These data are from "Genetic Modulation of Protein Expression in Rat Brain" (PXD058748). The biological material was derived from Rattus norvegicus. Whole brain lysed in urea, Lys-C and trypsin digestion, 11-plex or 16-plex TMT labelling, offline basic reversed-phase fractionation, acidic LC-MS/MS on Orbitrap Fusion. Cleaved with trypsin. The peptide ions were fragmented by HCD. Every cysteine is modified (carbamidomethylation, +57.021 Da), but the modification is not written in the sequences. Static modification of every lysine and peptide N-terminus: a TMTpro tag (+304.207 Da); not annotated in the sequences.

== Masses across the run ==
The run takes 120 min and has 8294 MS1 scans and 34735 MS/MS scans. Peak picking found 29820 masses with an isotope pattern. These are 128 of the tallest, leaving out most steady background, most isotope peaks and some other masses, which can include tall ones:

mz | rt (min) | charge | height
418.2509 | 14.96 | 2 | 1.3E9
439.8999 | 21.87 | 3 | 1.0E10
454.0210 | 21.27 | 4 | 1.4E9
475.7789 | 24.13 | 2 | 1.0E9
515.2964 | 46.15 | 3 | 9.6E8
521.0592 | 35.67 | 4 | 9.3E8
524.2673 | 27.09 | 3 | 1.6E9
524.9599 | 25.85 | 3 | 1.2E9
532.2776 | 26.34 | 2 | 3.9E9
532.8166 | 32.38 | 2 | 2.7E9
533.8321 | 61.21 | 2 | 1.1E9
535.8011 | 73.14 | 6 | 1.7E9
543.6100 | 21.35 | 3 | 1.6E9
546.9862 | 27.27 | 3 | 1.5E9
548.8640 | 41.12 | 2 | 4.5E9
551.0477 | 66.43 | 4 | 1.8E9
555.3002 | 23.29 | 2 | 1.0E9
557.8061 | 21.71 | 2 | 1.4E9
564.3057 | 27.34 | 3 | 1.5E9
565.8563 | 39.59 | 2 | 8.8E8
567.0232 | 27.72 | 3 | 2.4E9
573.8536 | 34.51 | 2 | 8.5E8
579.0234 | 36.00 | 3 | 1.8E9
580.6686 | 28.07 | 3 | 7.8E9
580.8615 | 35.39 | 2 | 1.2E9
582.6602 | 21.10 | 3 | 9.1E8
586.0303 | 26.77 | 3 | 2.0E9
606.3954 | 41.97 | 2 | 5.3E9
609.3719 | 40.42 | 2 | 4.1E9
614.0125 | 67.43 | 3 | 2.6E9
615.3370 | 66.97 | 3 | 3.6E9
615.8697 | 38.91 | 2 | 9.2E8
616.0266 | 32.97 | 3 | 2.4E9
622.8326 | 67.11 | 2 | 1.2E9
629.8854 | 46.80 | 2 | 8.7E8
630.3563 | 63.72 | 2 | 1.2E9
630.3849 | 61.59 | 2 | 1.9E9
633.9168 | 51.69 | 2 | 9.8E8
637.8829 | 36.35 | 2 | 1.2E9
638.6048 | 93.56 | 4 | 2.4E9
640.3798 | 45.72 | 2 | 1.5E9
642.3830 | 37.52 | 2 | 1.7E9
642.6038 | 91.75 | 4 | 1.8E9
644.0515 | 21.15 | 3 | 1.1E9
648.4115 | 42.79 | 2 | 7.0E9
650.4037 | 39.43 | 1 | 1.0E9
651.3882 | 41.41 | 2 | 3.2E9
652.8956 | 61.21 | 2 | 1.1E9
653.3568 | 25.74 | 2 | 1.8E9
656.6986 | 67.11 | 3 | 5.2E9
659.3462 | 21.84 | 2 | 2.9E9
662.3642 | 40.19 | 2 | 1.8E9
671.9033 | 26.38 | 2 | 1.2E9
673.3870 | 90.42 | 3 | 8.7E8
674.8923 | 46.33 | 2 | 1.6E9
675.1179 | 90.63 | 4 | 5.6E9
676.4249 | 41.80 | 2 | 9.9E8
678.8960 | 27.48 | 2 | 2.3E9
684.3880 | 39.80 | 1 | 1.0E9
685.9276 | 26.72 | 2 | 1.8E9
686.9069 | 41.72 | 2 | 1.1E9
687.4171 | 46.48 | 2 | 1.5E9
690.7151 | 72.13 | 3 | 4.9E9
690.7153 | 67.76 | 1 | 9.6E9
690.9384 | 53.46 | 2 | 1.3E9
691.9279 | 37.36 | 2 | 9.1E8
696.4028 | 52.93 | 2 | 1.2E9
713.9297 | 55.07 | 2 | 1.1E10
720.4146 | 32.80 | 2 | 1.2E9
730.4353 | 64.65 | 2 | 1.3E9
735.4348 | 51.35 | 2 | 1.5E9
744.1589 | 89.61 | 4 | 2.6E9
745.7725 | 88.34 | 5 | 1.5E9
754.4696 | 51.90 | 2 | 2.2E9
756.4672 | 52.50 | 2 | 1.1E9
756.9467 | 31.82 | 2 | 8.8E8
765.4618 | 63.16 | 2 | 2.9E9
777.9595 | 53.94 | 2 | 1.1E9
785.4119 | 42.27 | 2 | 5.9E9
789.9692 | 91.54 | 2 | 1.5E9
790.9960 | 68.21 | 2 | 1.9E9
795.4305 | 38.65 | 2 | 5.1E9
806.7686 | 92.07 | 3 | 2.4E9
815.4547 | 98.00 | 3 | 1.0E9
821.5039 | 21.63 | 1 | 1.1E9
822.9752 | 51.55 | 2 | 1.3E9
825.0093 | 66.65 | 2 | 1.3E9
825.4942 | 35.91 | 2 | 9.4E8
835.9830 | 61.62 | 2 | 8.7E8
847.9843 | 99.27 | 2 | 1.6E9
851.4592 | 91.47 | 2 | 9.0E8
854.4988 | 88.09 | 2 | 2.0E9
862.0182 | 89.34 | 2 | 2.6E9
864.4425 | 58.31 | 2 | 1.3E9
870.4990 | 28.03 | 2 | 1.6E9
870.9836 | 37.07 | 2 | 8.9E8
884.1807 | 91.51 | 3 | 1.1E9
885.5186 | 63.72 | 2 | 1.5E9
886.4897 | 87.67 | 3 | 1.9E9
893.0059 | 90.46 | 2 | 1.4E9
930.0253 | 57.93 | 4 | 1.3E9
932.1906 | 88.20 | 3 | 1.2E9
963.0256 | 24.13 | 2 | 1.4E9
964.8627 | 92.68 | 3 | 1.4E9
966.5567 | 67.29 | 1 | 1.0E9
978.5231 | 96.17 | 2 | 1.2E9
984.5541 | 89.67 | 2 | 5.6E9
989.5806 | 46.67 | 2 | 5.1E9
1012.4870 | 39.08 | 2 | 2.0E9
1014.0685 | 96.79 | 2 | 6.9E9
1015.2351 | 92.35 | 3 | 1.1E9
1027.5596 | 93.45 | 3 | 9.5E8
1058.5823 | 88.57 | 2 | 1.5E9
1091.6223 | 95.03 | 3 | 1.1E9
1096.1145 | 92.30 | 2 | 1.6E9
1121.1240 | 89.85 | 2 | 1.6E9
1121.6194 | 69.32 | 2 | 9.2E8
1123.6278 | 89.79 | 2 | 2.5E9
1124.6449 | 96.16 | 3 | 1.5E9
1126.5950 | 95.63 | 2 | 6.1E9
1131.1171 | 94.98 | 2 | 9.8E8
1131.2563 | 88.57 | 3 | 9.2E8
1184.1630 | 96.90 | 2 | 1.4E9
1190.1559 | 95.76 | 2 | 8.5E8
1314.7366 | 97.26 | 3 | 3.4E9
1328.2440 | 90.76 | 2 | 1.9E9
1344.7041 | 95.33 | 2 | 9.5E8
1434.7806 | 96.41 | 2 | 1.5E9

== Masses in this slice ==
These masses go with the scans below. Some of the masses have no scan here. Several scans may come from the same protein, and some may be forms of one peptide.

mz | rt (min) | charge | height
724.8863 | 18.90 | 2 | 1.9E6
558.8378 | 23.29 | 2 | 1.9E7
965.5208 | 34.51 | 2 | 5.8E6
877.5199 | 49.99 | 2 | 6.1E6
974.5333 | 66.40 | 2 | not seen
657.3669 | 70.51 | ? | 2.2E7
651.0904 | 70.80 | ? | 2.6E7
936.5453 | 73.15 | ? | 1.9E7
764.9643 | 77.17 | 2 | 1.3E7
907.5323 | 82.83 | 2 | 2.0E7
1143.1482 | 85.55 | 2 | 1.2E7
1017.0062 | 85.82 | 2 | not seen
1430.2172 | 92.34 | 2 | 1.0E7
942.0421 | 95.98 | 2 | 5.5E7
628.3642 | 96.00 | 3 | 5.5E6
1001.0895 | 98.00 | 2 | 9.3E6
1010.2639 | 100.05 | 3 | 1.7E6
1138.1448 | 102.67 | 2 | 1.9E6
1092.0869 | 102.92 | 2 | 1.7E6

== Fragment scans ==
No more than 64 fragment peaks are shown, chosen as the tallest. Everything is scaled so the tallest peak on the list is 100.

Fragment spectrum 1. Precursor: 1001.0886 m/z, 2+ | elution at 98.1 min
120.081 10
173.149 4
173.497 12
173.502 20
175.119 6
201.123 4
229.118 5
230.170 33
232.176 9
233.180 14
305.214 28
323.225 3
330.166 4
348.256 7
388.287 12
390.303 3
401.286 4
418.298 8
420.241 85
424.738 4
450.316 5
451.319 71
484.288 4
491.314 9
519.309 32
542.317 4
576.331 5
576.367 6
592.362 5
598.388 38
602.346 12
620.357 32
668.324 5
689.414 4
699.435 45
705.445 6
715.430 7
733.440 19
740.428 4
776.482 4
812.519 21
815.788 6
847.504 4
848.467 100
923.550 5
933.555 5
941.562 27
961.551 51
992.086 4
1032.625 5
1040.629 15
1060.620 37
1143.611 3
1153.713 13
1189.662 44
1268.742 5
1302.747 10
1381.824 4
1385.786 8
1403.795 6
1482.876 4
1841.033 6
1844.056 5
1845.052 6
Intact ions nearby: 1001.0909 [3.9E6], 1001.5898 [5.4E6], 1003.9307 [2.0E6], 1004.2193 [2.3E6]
Match: DVTLDLVELTFK
Confidence: secure, 99%
Source protein: GATOR1 complex protein DEPDC5 (Depdc5, A0A8I5YBC5)
Explained peaks:
  120.081 F immonium
  201.123 internal-VT
  229.118 internal-LD
  305.214 whole tag
  330.166 internal-TLD
  420.241 b1
  451.319 y1
  491.314 a2
  519.309 b2
  592.362 a3
  598.388 y2
  602.346 b3-18
  620.357 b3
  699.435 y3
  705.445 a4
  715.430 b4-18
  733.440 b4
  812.519 y4
  848.467 b5
  923.550 y5-18
  933.555 a6
  941.562 y5
  961.551 b6
  992.086 precursor-18^2
  1032.625 a7
  1040.629 y6
  1060.620 b7
  1153.713 y7
  1189.662 b8
  1268.742 y8
  1302.747 b9
  1381.824 y9
  1385.786 b10-18
  1403.795 b10
  1482.876 y10

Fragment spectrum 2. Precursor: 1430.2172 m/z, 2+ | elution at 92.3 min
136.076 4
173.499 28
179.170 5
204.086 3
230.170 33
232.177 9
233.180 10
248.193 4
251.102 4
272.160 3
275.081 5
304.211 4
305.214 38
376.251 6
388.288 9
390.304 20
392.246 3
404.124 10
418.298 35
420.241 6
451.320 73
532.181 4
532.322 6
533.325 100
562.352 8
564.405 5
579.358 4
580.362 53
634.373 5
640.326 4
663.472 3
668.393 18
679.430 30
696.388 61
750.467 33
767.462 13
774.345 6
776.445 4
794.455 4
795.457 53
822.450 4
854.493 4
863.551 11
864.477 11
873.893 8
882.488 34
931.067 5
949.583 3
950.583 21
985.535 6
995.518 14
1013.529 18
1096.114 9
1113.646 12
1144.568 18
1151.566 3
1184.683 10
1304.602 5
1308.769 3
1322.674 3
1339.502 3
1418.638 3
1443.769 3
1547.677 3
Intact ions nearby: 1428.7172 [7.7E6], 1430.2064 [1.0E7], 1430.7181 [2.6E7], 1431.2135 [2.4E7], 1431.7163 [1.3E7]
Match: LDYVSMMCNEQAYSLAVEK
Confidence: secure, 99%
Source protein: NADH dehydrogenase [ubiquinone] iron-sulfur protein 2, mitochondrial (Ndufs2, Q641Y2)
Explained peaks:
  136.076 Y immonium
  251.102 internal-YS
  272.160 internal-SLA
  275.081 internal-CN
  305.214 whole tag
  390.304 a1
  404.124 internal-CNE
  418.298 b1
  451.320 y1
  532.181 internal-CNEQ
  533.325 b2
  562.352 y2-18
  580.362 y2
  668.393 a3
  679.430 y3
  696.388 b3
  750.467 y4
  767.462 a4
  795.457 b4
  854.493 a5
  863.551 y5
  864.477 b5-18
  882.488 b5
  950.583 y6
  985.535 a6
  995.518 b6-18
  1013.529 b6
  1113.646 y7
  1144.568 b7
  1184.683 y8
  1304.602 b8
  1418.638 b9
  1547.677 b10

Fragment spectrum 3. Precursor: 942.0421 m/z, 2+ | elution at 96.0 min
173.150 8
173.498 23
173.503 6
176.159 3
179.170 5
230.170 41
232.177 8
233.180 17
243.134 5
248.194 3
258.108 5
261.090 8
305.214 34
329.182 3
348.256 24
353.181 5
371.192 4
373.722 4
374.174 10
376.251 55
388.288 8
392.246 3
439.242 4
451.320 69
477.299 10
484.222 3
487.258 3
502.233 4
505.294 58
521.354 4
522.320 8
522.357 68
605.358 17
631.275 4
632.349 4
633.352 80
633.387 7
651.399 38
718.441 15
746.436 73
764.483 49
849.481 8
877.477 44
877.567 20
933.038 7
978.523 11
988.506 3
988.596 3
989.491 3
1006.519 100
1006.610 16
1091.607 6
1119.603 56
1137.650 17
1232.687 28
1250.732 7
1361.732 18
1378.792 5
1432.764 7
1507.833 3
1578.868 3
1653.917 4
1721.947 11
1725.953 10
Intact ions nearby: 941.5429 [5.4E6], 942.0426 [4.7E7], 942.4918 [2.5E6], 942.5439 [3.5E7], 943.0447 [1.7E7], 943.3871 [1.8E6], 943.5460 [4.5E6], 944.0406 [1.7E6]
Match: AEQLMEILEAK
Confidence: secure, 99%
Source protein: Cytochrome P450, family 46, subfamily a, polypeptide 1 (Cyp46a1, A0ABK0LFA2)
Explained peaks:
  243.134 internal-EI
  258.108 internal-EQ
  261.090 internal-ME
  305.214 whole tag
  348.256 a1
  353.181 internal-EQL-18
  371.192 internal-EQL
  374.174 internal-LME
  376.251 b1
  451.320 y1
  477.299 a2
  487.258 internal-LMEI
  502.233 internal-EQLM
  505.294 b2
  522.357 y2
  605.358 a3
  633.352 b3
  633.387 y3-18
  651.399 y3
  718.441 a4
  746.436 b4
  764.483 y4
  849.481 a5
  877.477 b5
  877.567 y5
  933.038 precursor-18^2
  978.523 a6
  988.506 b6-18
  988.596 y6-18
  989.491 b6-17
  1006.519 b6
  1006.610 y6
  1091.607 a7
  1119.603 b7
  1137.650 y7
  1232.687 b8
  1250.732 y8
  1361.732 b9
  1378.792 y9
  1432.764 b10
  1507.833 y10

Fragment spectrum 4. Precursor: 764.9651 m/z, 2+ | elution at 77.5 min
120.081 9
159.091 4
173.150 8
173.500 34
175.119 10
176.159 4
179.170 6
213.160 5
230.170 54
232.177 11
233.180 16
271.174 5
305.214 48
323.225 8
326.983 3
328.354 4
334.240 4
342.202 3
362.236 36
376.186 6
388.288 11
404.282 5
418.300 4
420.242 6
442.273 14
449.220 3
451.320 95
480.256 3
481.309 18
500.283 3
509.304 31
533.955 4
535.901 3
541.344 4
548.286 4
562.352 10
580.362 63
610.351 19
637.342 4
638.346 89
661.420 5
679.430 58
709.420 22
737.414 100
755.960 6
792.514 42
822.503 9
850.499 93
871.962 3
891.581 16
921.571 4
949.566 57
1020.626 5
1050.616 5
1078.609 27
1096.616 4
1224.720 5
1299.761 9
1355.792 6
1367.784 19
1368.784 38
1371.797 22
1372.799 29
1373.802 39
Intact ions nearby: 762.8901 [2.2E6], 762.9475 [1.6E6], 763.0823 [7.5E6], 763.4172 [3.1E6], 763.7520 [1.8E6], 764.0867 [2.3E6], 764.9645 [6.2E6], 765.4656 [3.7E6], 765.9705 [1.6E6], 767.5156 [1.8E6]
Match: GFEVLVEK
Confidence: secure, 99%
Source protein: Phosphatidylinositol-3,5-bisphosphate 3-phosphatase MTMR2 (Mtmr2, A6JN73)
Explained peaks:
  120.081 F immonium
  213.160 internal-VL
  305.214 whole tag
  334.240 a1
  342.202 internal-EVL
  362.236 b1
  376.186 internal-FEV
  451.320 y1
  481.309 a2
  509.304 b2
  562.352 y2-18
  580.362 y2
  610.351 a3
  638.346 b3
  661.420 y3-18
  679.430 y3
  709.420 a4
  737.414 b4
  755.960 precursor-18^2
  792.514 y4
  822.503 a5
  850.499 b5
  891.581 y5
  921.571 a6
  949.566 b6
  1020.626 y6
  1050.616 a7
  1078.609 b7

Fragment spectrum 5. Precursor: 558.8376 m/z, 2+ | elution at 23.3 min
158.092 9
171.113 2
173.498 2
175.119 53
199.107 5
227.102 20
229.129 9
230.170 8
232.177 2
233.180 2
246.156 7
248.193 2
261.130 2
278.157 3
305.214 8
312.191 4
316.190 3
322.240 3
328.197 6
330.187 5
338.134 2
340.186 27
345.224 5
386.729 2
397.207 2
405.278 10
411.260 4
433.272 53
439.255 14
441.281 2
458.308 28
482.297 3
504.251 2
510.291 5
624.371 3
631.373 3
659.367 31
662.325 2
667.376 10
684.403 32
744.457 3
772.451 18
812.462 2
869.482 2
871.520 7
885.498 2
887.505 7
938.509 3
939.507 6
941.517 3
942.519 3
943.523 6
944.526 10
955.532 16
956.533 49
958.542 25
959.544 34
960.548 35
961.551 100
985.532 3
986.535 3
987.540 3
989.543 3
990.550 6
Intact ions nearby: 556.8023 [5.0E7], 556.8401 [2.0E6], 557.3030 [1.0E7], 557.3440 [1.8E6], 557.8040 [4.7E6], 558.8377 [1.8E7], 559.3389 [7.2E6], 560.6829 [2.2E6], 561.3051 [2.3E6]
Match: QPEIVAR
Confidence: secure, 98%
Source protein: Cytochrome P450, family 46, subfamily a, polypeptide 1 (Cyp46a1, A0ABK0LFA2)
Explained peaks:
  158.092 y1-17
  175.119 y1
  229.129 y2-17
  246.156 y2
  305.214 whole tag
  328.197 y3-17
  340.186 internal-PEI
  345.224 y3
  405.278 a1
  433.272 b1
  439.255 internal-PEIV
  441.281 y4-17
  458.308 y4
  510.291 internal-PEIVA
  631.373 a3
  659.367 b3
  667.376 y6-17
  684.403 y6
  744.457 a4
  772.451 b4
  871.520 b5

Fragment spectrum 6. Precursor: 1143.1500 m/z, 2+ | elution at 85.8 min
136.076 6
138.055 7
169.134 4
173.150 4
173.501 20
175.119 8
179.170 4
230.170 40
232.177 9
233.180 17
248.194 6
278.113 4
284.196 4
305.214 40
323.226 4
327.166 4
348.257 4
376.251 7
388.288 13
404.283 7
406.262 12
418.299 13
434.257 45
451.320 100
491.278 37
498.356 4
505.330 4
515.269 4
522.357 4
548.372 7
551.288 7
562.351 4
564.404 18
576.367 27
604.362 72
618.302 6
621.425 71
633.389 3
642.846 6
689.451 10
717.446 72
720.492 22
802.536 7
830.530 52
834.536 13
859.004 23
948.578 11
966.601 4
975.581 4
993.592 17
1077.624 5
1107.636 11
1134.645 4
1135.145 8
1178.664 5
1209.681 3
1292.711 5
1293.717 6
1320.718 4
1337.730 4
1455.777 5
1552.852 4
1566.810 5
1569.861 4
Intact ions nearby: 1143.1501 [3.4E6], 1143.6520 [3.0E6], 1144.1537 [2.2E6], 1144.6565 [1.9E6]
Match: EGLLLYNTENNVGLK
Confidence: secure, 99%
Source protein: Tetraspanin-9 (Tspan9, A6ILZ1)
Explained peaks:
  136.076 Y immonium
  278.113 internal-YN
  284.196 internal-GLL
  305.214 whole tag
  406.262 a1
  434.257 b1
  451.320 y1
  491.278 b2
  564.404 y2
  576.367 a3
  604.362 b3
  621.425 y3
  689.451 a4
  717.446 b4
  720.492 y4
  802.536 a5
  830.530 b5
  834.536 y5
  948.578 y6
  975.581 b6-18
  993.592 b6
  1077.624 y7
  1107.636 b7
  1134.645 precursor-17^2
  1135.145 precursor-17^2 isotope
  1178.664 y8
  1292.711 y9
  1293.717 y9 isotope
  1337.730 b9
  1455.777 y10

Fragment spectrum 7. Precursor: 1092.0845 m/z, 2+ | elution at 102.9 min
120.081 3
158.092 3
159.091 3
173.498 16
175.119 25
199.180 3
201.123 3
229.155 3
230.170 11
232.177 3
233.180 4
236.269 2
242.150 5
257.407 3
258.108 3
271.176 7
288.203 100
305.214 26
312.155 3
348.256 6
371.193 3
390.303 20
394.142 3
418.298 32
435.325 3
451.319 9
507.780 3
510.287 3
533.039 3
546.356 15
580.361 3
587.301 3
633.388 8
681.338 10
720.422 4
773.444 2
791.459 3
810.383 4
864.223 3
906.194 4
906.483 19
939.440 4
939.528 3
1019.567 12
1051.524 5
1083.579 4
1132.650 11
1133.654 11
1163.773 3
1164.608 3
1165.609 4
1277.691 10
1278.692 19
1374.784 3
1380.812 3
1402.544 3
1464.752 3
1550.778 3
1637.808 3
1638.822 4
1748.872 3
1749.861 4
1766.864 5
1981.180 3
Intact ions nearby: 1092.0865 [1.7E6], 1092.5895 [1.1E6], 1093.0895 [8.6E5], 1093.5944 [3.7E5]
Match: IQSSADLIIQEFMDLR
Confidence: secure, 99%
Source protein: Dystonin (Dst, A0A8I5ZQD4)
Explained peaks:
  120.081 F immonium
  158.092 y1-17
  175.119 y1
  242.150 internal-IQ
  258.108 internal-QE
  271.176 y2-17
  288.203 y2
  305.214 whole tag
  371.193 internal-IQE
  390.303 a1
  394.142 internal-FMD
  418.298 b1
  546.356 b2
  633.388 b3
  681.338 y5
  720.422 b4
  773.444 b5-18
  791.459 b5
  810.383 y6
  906.483 b6
  1019.567 b7
  1051.524 y8
  1083.579 precursor-17^2
  1132.650 b8
  1133.654 b8 isotope
  1164.608 y9
  1165.609 y9 isotope
  1277.691 y10
  1550.778 y13
  1637.808 y14
  1638.822 y14 isotope

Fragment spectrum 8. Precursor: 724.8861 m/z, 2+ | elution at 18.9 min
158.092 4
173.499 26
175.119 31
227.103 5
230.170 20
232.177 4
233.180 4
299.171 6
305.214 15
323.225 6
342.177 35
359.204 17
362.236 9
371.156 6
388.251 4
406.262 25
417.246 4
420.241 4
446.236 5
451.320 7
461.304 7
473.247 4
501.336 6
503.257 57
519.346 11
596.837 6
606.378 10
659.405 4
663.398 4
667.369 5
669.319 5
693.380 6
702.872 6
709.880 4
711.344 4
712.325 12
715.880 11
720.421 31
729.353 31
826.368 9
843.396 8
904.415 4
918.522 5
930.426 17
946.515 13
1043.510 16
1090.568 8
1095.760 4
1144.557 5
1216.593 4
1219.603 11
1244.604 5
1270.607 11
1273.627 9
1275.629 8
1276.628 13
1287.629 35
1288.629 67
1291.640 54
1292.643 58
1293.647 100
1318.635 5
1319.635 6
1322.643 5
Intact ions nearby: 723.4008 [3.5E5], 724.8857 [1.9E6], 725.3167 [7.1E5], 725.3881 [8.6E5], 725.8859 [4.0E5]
Match: TISNPEGSPSR
Confidence: secure, 99%
Source protein: ERC protein 2 (Erc2, Q8K3M6)
Explained peaks:
  158.092 y1-17
  175.119 y1
  305.214 whole tag
  342.177 y3-17
  359.204 y3
  371.156 internal-PEGS
  406.262 b1
  446.236 y4
  501.336 b2-18
  503.257 y5
  519.346 b2
  606.378 b3
  711.344 y7-18
  712.325 y7-17
  715.880 precursor-18^2
  720.421 b4
  729.353 y7
  826.368 y8-17
  843.396 y8
  918.522 a6
  930.426 y9
  946.515 b6
  1043.510 y10
  1090.568 b8

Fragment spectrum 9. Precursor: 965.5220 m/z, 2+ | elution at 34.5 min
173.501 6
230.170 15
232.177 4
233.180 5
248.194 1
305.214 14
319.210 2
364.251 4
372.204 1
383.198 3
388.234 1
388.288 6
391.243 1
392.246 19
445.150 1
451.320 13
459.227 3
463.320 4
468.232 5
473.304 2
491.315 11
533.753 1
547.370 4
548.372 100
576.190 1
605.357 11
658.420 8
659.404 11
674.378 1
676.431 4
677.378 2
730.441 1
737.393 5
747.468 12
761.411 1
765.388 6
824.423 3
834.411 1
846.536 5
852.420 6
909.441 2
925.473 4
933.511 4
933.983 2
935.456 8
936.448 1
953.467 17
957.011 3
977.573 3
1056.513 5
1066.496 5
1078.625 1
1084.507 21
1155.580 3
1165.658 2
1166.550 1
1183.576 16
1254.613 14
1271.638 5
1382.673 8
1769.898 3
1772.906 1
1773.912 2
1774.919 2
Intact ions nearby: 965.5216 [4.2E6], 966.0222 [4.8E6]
Match: SVNCSTMVAQPK
Confidence: secure, 99%
Source protein: Septin (Septin7, A2VCW8)
Explained peaks:
  305.214 whole tag
  364.251 a1
  392.246 b1
  451.320 y1
  463.320 a2
  473.304 b2-18
  491.315 b2
  548.372 y2
  605.357 b3
  658.420 y3-18
  659.404 y3-17
  676.431 y3
  730.441 y4-17
  737.393 a4
  747.468 y4
  765.388 b4
  824.423 a5
  834.411 b5-18
  846.536 y5
  852.420 b5
  925.473 a6
  935.456 b6-18
  936.448 b6-17
  953.467 b6
  957.011 precursor-17^2
  977.573 y6
  1056.513 a7
  1066.496 b7-18
  1078.625 y7
  1084.507 b7
  1155.580 a8
  1165.658 y8
  1166.550 b8-17
  1183.576 b8
  1254.613 b9
  1382.673 b10

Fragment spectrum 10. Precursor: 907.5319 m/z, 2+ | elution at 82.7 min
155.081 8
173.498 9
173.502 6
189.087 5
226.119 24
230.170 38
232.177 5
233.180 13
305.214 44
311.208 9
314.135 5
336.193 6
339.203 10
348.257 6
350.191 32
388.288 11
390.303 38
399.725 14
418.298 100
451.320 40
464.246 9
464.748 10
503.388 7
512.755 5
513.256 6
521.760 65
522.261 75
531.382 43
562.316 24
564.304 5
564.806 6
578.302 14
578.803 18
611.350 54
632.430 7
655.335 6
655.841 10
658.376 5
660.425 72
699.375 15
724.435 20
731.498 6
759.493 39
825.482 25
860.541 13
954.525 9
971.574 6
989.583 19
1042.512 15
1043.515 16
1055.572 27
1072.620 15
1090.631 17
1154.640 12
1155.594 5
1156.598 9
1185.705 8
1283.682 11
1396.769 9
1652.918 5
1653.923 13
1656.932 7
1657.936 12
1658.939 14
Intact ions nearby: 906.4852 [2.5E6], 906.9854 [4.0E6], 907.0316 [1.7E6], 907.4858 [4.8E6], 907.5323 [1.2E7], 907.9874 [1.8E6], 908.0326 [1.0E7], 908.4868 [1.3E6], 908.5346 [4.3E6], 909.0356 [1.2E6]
Match: LIEVTETICK
Confidence: secure, 99%
Source protein: Protein canopy homolog 3 (Cnpy3, G3V828)
Explained peaks:
  305.214 whole tag
  390.303 a1
  418.298 b1
  451.320 y1
  503.388 a2
  531.382 b2
  611.350 y2
  632.430 a3
  660.425 b3
  724.435 y3
  731.498 a4
  759.493 b4
  825.482 y4
  860.541 b5
  954.525 y5
  971.574 b6-18
  989.583 b6
  1055.572 y6
  1072.620 b7-18
  1090.631 b7
  1154.640 y7
  1185.705 b8-18
  1283.682 y8
  1396.769 y9

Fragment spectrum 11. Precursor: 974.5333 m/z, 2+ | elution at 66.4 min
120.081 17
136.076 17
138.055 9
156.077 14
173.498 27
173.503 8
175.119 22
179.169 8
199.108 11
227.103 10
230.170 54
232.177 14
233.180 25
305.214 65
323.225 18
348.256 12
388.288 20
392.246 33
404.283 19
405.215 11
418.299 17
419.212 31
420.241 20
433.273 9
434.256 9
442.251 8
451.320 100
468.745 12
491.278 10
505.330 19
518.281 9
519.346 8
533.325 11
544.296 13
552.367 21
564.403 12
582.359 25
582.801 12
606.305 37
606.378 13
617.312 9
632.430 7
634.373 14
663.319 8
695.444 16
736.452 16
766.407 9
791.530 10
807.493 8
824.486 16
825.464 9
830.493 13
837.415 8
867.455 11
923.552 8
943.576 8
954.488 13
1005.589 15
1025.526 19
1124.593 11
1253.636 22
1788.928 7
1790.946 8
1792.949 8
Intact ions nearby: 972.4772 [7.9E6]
Match: SLTCTSAVEIMK
Confidence: probable, 90%
Source protein: Ribosomal protein S6 kinase (Rps6ka5, D3ZY17)
Explained peaks:
  305.214 whole tag
  392.246 b1
  451.320 y1
  505.330 b2
  582.359 y2
  606.378 b3
  695.444 y3
  766.407 b4
  824.486 y4
  867.455 b5
  923.552 y5
  954.488 b6
  1025.526 b7
  1124.593 b8
  1253.636 b9

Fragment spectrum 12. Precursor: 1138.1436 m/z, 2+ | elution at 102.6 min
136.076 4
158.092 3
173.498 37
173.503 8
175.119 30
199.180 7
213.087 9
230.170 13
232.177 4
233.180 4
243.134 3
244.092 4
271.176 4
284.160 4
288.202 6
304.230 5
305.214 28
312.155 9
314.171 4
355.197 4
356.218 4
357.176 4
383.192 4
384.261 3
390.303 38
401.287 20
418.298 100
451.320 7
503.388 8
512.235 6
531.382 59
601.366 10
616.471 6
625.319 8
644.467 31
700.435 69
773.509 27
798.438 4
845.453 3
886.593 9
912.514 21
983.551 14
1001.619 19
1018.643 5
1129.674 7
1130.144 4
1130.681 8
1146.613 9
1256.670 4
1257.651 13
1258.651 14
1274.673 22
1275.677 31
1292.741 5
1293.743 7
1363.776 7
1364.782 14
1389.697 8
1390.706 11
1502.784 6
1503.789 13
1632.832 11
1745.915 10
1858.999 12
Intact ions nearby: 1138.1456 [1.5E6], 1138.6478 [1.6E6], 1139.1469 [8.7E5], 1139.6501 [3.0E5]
Match: LLLELDQYAPDVAELIR
Confidence: secure, 99%
Source protein: GPI-anchor transamidase component PIGU (Pigu, Q8CHJ1)
Explained peaks:
  136.076 Y immonium
  158.092 y1-17
  175.119 y1
  213.087 internal-PD
  243.134 internal-LE
  244.092 internal-DQ
  271.176 y2-17
  288.202 y2
  305.214 whole tag
  312.155 internal-PDV
  314.171 internal-AEL
  356.218 internal-LLE
  357.176 internal-LDQ
  383.192 internal-APDV
  384.261 y3-17
  390.303 a1
  401.287 y3
  418.298 b1
  503.388 a2
  512.235 internal-PDVAE
  531.382 b2
  601.366 y5
  616.471 a3
  625.319 internal-PDVAEL
  644.467 b3
  700.435 y6
  773.509 b4
  798.438 y7-17
  886.593 b5
  912.514 y8
  983.551 y9
  1001.619 b6
  1129.674 b7
  1130.681 b7 isotope
  1146.613 y10
  1256.670 y11-18
  1257.651 y11-17
  1258.651 y11-17 isotope
  1274.673 y11
  1275.677 y11 isotope
  1292.741 b8
  1293.743 b8 isotope
  1363.776 b9
  1389.697 y12
  1390.706 y12 isotope
  1502.784 y13

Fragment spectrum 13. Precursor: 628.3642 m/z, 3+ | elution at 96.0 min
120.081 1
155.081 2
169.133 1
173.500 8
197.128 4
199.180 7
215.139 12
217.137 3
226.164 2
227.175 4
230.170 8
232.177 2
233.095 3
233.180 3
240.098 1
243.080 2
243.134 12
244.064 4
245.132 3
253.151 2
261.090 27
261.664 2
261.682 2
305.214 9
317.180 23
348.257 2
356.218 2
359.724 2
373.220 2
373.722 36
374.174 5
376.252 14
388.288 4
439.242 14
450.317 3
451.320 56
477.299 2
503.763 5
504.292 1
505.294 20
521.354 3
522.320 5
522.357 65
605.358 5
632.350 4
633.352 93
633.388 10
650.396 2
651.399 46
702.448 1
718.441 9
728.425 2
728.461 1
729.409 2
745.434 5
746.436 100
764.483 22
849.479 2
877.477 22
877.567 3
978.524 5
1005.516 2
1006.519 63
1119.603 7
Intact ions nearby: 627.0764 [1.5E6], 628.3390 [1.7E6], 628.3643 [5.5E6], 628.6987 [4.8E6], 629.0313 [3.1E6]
Same neutral mass as scan 3, at another charge and at about the same time. The peaks in common include that scan's b5, b6, b7, y1, y2, y3, y4 and y5.
Match: AEQLMEILEAK
Confidence: secure, 99%
Source protein: Cytochrome P450, family 46, subfamily a, polypeptide 1 (Cyp46a1, A0ABK0LFA2)
Explained peaks:
  199.180 internal-IL-28
  215.139 internal-EI-28
  217.137 internal-LM-28
  226.164 y1^2
  227.175 internal-IL
  233.095 internal-ME-28
  243.080 internal-ME-18
  243.134 internal-EI
  245.132 internal-LM
  261.090 internal-ME
  261.682 y2^2
  305.214 whole tag
  348.257 a1
  356.218 internal-EIL
  374.174 internal-LME
  376.252 b1
  451.320 y1
  477.299 a2
  505.294 b2
  522.357 y2
  605.358 a3
  633.352 b3
  633.388 y3-18
  651.399 y3
  718.441 a4
  728.425 b4-18
  729.409 b4-17
  746.436 b4
  764.483 y4
  849.479 a5
  877.477 b5
  877.567 y5
  978.524 a6
  1006.519 b6
  1119.603 b7

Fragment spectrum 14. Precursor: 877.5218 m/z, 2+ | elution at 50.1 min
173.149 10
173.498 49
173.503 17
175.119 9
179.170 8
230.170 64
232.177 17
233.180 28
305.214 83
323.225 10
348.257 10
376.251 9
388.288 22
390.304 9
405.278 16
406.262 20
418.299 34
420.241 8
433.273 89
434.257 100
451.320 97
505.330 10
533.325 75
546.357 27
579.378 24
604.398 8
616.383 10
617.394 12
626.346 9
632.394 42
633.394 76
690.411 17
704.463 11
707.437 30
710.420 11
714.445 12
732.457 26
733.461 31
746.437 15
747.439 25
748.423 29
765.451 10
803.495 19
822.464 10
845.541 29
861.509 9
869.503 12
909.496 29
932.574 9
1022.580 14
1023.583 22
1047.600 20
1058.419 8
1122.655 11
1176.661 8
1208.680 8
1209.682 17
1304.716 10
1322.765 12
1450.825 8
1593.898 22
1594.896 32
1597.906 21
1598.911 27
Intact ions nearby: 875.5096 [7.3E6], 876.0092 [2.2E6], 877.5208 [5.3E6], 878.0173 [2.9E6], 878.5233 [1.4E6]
Match: QLSVLSDQQK
Confidence: secure, 99%
Source protein: Exportin-T (Xpot, A0A8I5ZT11)
Explained peaks:
  305.214 whole tag
  405.278 a1
  433.273 b1
  451.320 y1
  546.357 b2
  579.378 y2
  633.394 b3
  690.411 y3-17
  704.463 a4
  707.437 y3
  714.445 b4-18
  732.457 b4
  822.464 y4
  845.541 b5
  909.496 y5
  932.574 b6
  1022.580 y6
  1047.600 b7
  1208.680 y8

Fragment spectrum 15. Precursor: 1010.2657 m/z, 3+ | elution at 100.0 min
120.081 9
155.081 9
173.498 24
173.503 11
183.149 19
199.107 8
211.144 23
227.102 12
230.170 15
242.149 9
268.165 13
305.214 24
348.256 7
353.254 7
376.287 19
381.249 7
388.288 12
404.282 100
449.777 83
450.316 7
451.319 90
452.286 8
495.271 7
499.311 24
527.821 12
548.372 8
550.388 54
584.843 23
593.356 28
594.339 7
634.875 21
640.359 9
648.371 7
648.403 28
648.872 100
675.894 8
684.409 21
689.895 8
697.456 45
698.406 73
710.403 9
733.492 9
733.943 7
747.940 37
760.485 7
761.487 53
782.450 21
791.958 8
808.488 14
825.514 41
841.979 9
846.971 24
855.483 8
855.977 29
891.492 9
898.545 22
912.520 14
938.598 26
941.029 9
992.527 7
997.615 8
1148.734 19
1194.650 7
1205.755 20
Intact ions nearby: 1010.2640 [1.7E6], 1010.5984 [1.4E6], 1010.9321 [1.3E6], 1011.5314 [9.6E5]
Match: VPFIHVGNQVVSELGPIIQFVK
Confidence: secure, 99%
Source protein: Metaxin 2 (Mtx2, A0A8I5ZX94)
Explained peaks:
  120.081 F immonium
  155.081 internal-GP
  183.149 internal-PI-28
  211.144 internal-PI
  242.149 internal-IQ
  268.165 internal-LGP
  305.214 whole tag
  376.287 a1
  381.249 internal-LGPI
  404.282 b1
  449.777 b5^2
  451.319 y1
  452.286 internal-PIIQ
  495.271 internal-PFIH
  499.311 b6^2
  527.821 b7^2
  550.388 y2
  584.843 b8^2
  594.339 internal-PFIHV
  640.359 b9-17^2
  648.403 b3
  648.872 b9^2
  689.895 b10-17^2
  697.456 y3
  698.406 b10^2
  733.492 a4
  747.940 b11^2
  761.487 b4
  782.450 b12-18^2
  808.488 y4-17
  825.514 y4
  846.971 b13-18^2
  855.977 b13^2
  898.545 b5
  912.520 b14^2
  938.598 y5
  941.029 b15^2
  997.615 b6
  1148.734 y7
  1205.755 y8

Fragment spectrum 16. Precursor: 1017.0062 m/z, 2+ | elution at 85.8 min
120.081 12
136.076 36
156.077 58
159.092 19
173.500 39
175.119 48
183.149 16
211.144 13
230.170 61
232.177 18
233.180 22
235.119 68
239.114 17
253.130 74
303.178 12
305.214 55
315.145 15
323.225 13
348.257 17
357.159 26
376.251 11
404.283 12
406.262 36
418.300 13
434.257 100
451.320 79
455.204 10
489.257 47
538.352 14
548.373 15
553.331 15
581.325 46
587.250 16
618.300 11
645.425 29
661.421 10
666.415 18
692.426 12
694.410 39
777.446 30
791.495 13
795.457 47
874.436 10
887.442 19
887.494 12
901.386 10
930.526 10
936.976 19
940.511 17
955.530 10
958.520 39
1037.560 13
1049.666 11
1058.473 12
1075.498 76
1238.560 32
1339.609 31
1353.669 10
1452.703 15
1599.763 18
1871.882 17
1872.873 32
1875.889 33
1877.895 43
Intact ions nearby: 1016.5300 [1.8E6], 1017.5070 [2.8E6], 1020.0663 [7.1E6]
Match: EFLTYPMQTEWQR
Confidence: secure, 99%
Source protein: Dedicator of cytokinesis protein 4 (Dock4, A0A8I5ZNR8)
Explained peaks:
  120.081 F immonium
  136.076 Y immonium
  159.092 W immonium
  175.119 y1
  303.178 y2
  305.214 whole tag
  315.145 internal-WQ
  357.159 internal-PMQ
  406.262 a1
  434.257 b1
  489.257 y3
  553.331 a2
  581.325 b2
  587.250 internal-PMQTE
  618.300 y4
  666.415 a3
  694.410 b3
  777.446 b4-18
  795.457 b4
  930.526 a5
  940.511 b5-18
  958.520 b5
  1037.560 b6-18
  1058.473 y8-17
  1075.498 y8
  1238.560 y9
  1339.609 y10
  1452.703 y11
  1599.763 y12

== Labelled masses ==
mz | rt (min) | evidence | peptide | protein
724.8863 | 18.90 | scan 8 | TISNPEGSPSR | Erc2
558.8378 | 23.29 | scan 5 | QPEIVAR | Cyp46a1
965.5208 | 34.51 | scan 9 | SVNCSTMVAQPK | Septin7
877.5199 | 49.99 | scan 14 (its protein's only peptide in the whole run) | QLSVLSDQQK | Xpot (rests on one peptide)
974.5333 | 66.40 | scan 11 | SLTCTSAVEIMK | Rps6ka5
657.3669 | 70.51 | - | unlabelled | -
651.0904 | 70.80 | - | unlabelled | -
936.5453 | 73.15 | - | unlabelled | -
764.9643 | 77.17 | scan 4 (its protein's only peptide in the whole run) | GFEVLVEK | Mtmr2 (rests on one peptide)
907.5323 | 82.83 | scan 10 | LIEVTETICK | Cnpy3
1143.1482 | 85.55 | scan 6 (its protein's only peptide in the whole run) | EGLLLYNTENNVGLK | Tspan9 (rests on one peptide)
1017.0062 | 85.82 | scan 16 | EFLTYPMQTEWQR | Dock4
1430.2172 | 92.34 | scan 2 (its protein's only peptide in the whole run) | LDYVSMMCNEQAYSLAVEK | Ndufs2 (rests on one peptide)
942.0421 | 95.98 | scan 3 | AEQLMEILEAK | Cyp46a1
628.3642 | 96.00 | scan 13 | AEQLMEILEAK | Cyp46a1
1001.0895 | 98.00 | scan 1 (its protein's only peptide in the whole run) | DVTLDLVELTFK | Depdc5 (rests on one peptide)
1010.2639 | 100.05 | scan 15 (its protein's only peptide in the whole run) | VPFIHVGNQVVSELGPIIQFVK | Mtx2 (rests on one peptide)
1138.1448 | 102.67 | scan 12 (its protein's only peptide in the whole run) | LLLELDQYAPDVAELIR | Pigu (rests on one peptide)
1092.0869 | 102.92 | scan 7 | IQSSADLIIQEFMDLR | Dst

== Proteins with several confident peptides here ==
- Scans 3, 5 and 13: 2 peptides of Cytochrome P450, family 46, subfamily a, polypeptide 1 (Cyp46a1, A0ABK0LFA2). These scans cover residues 161-171 and 321-327 of its 507 residues.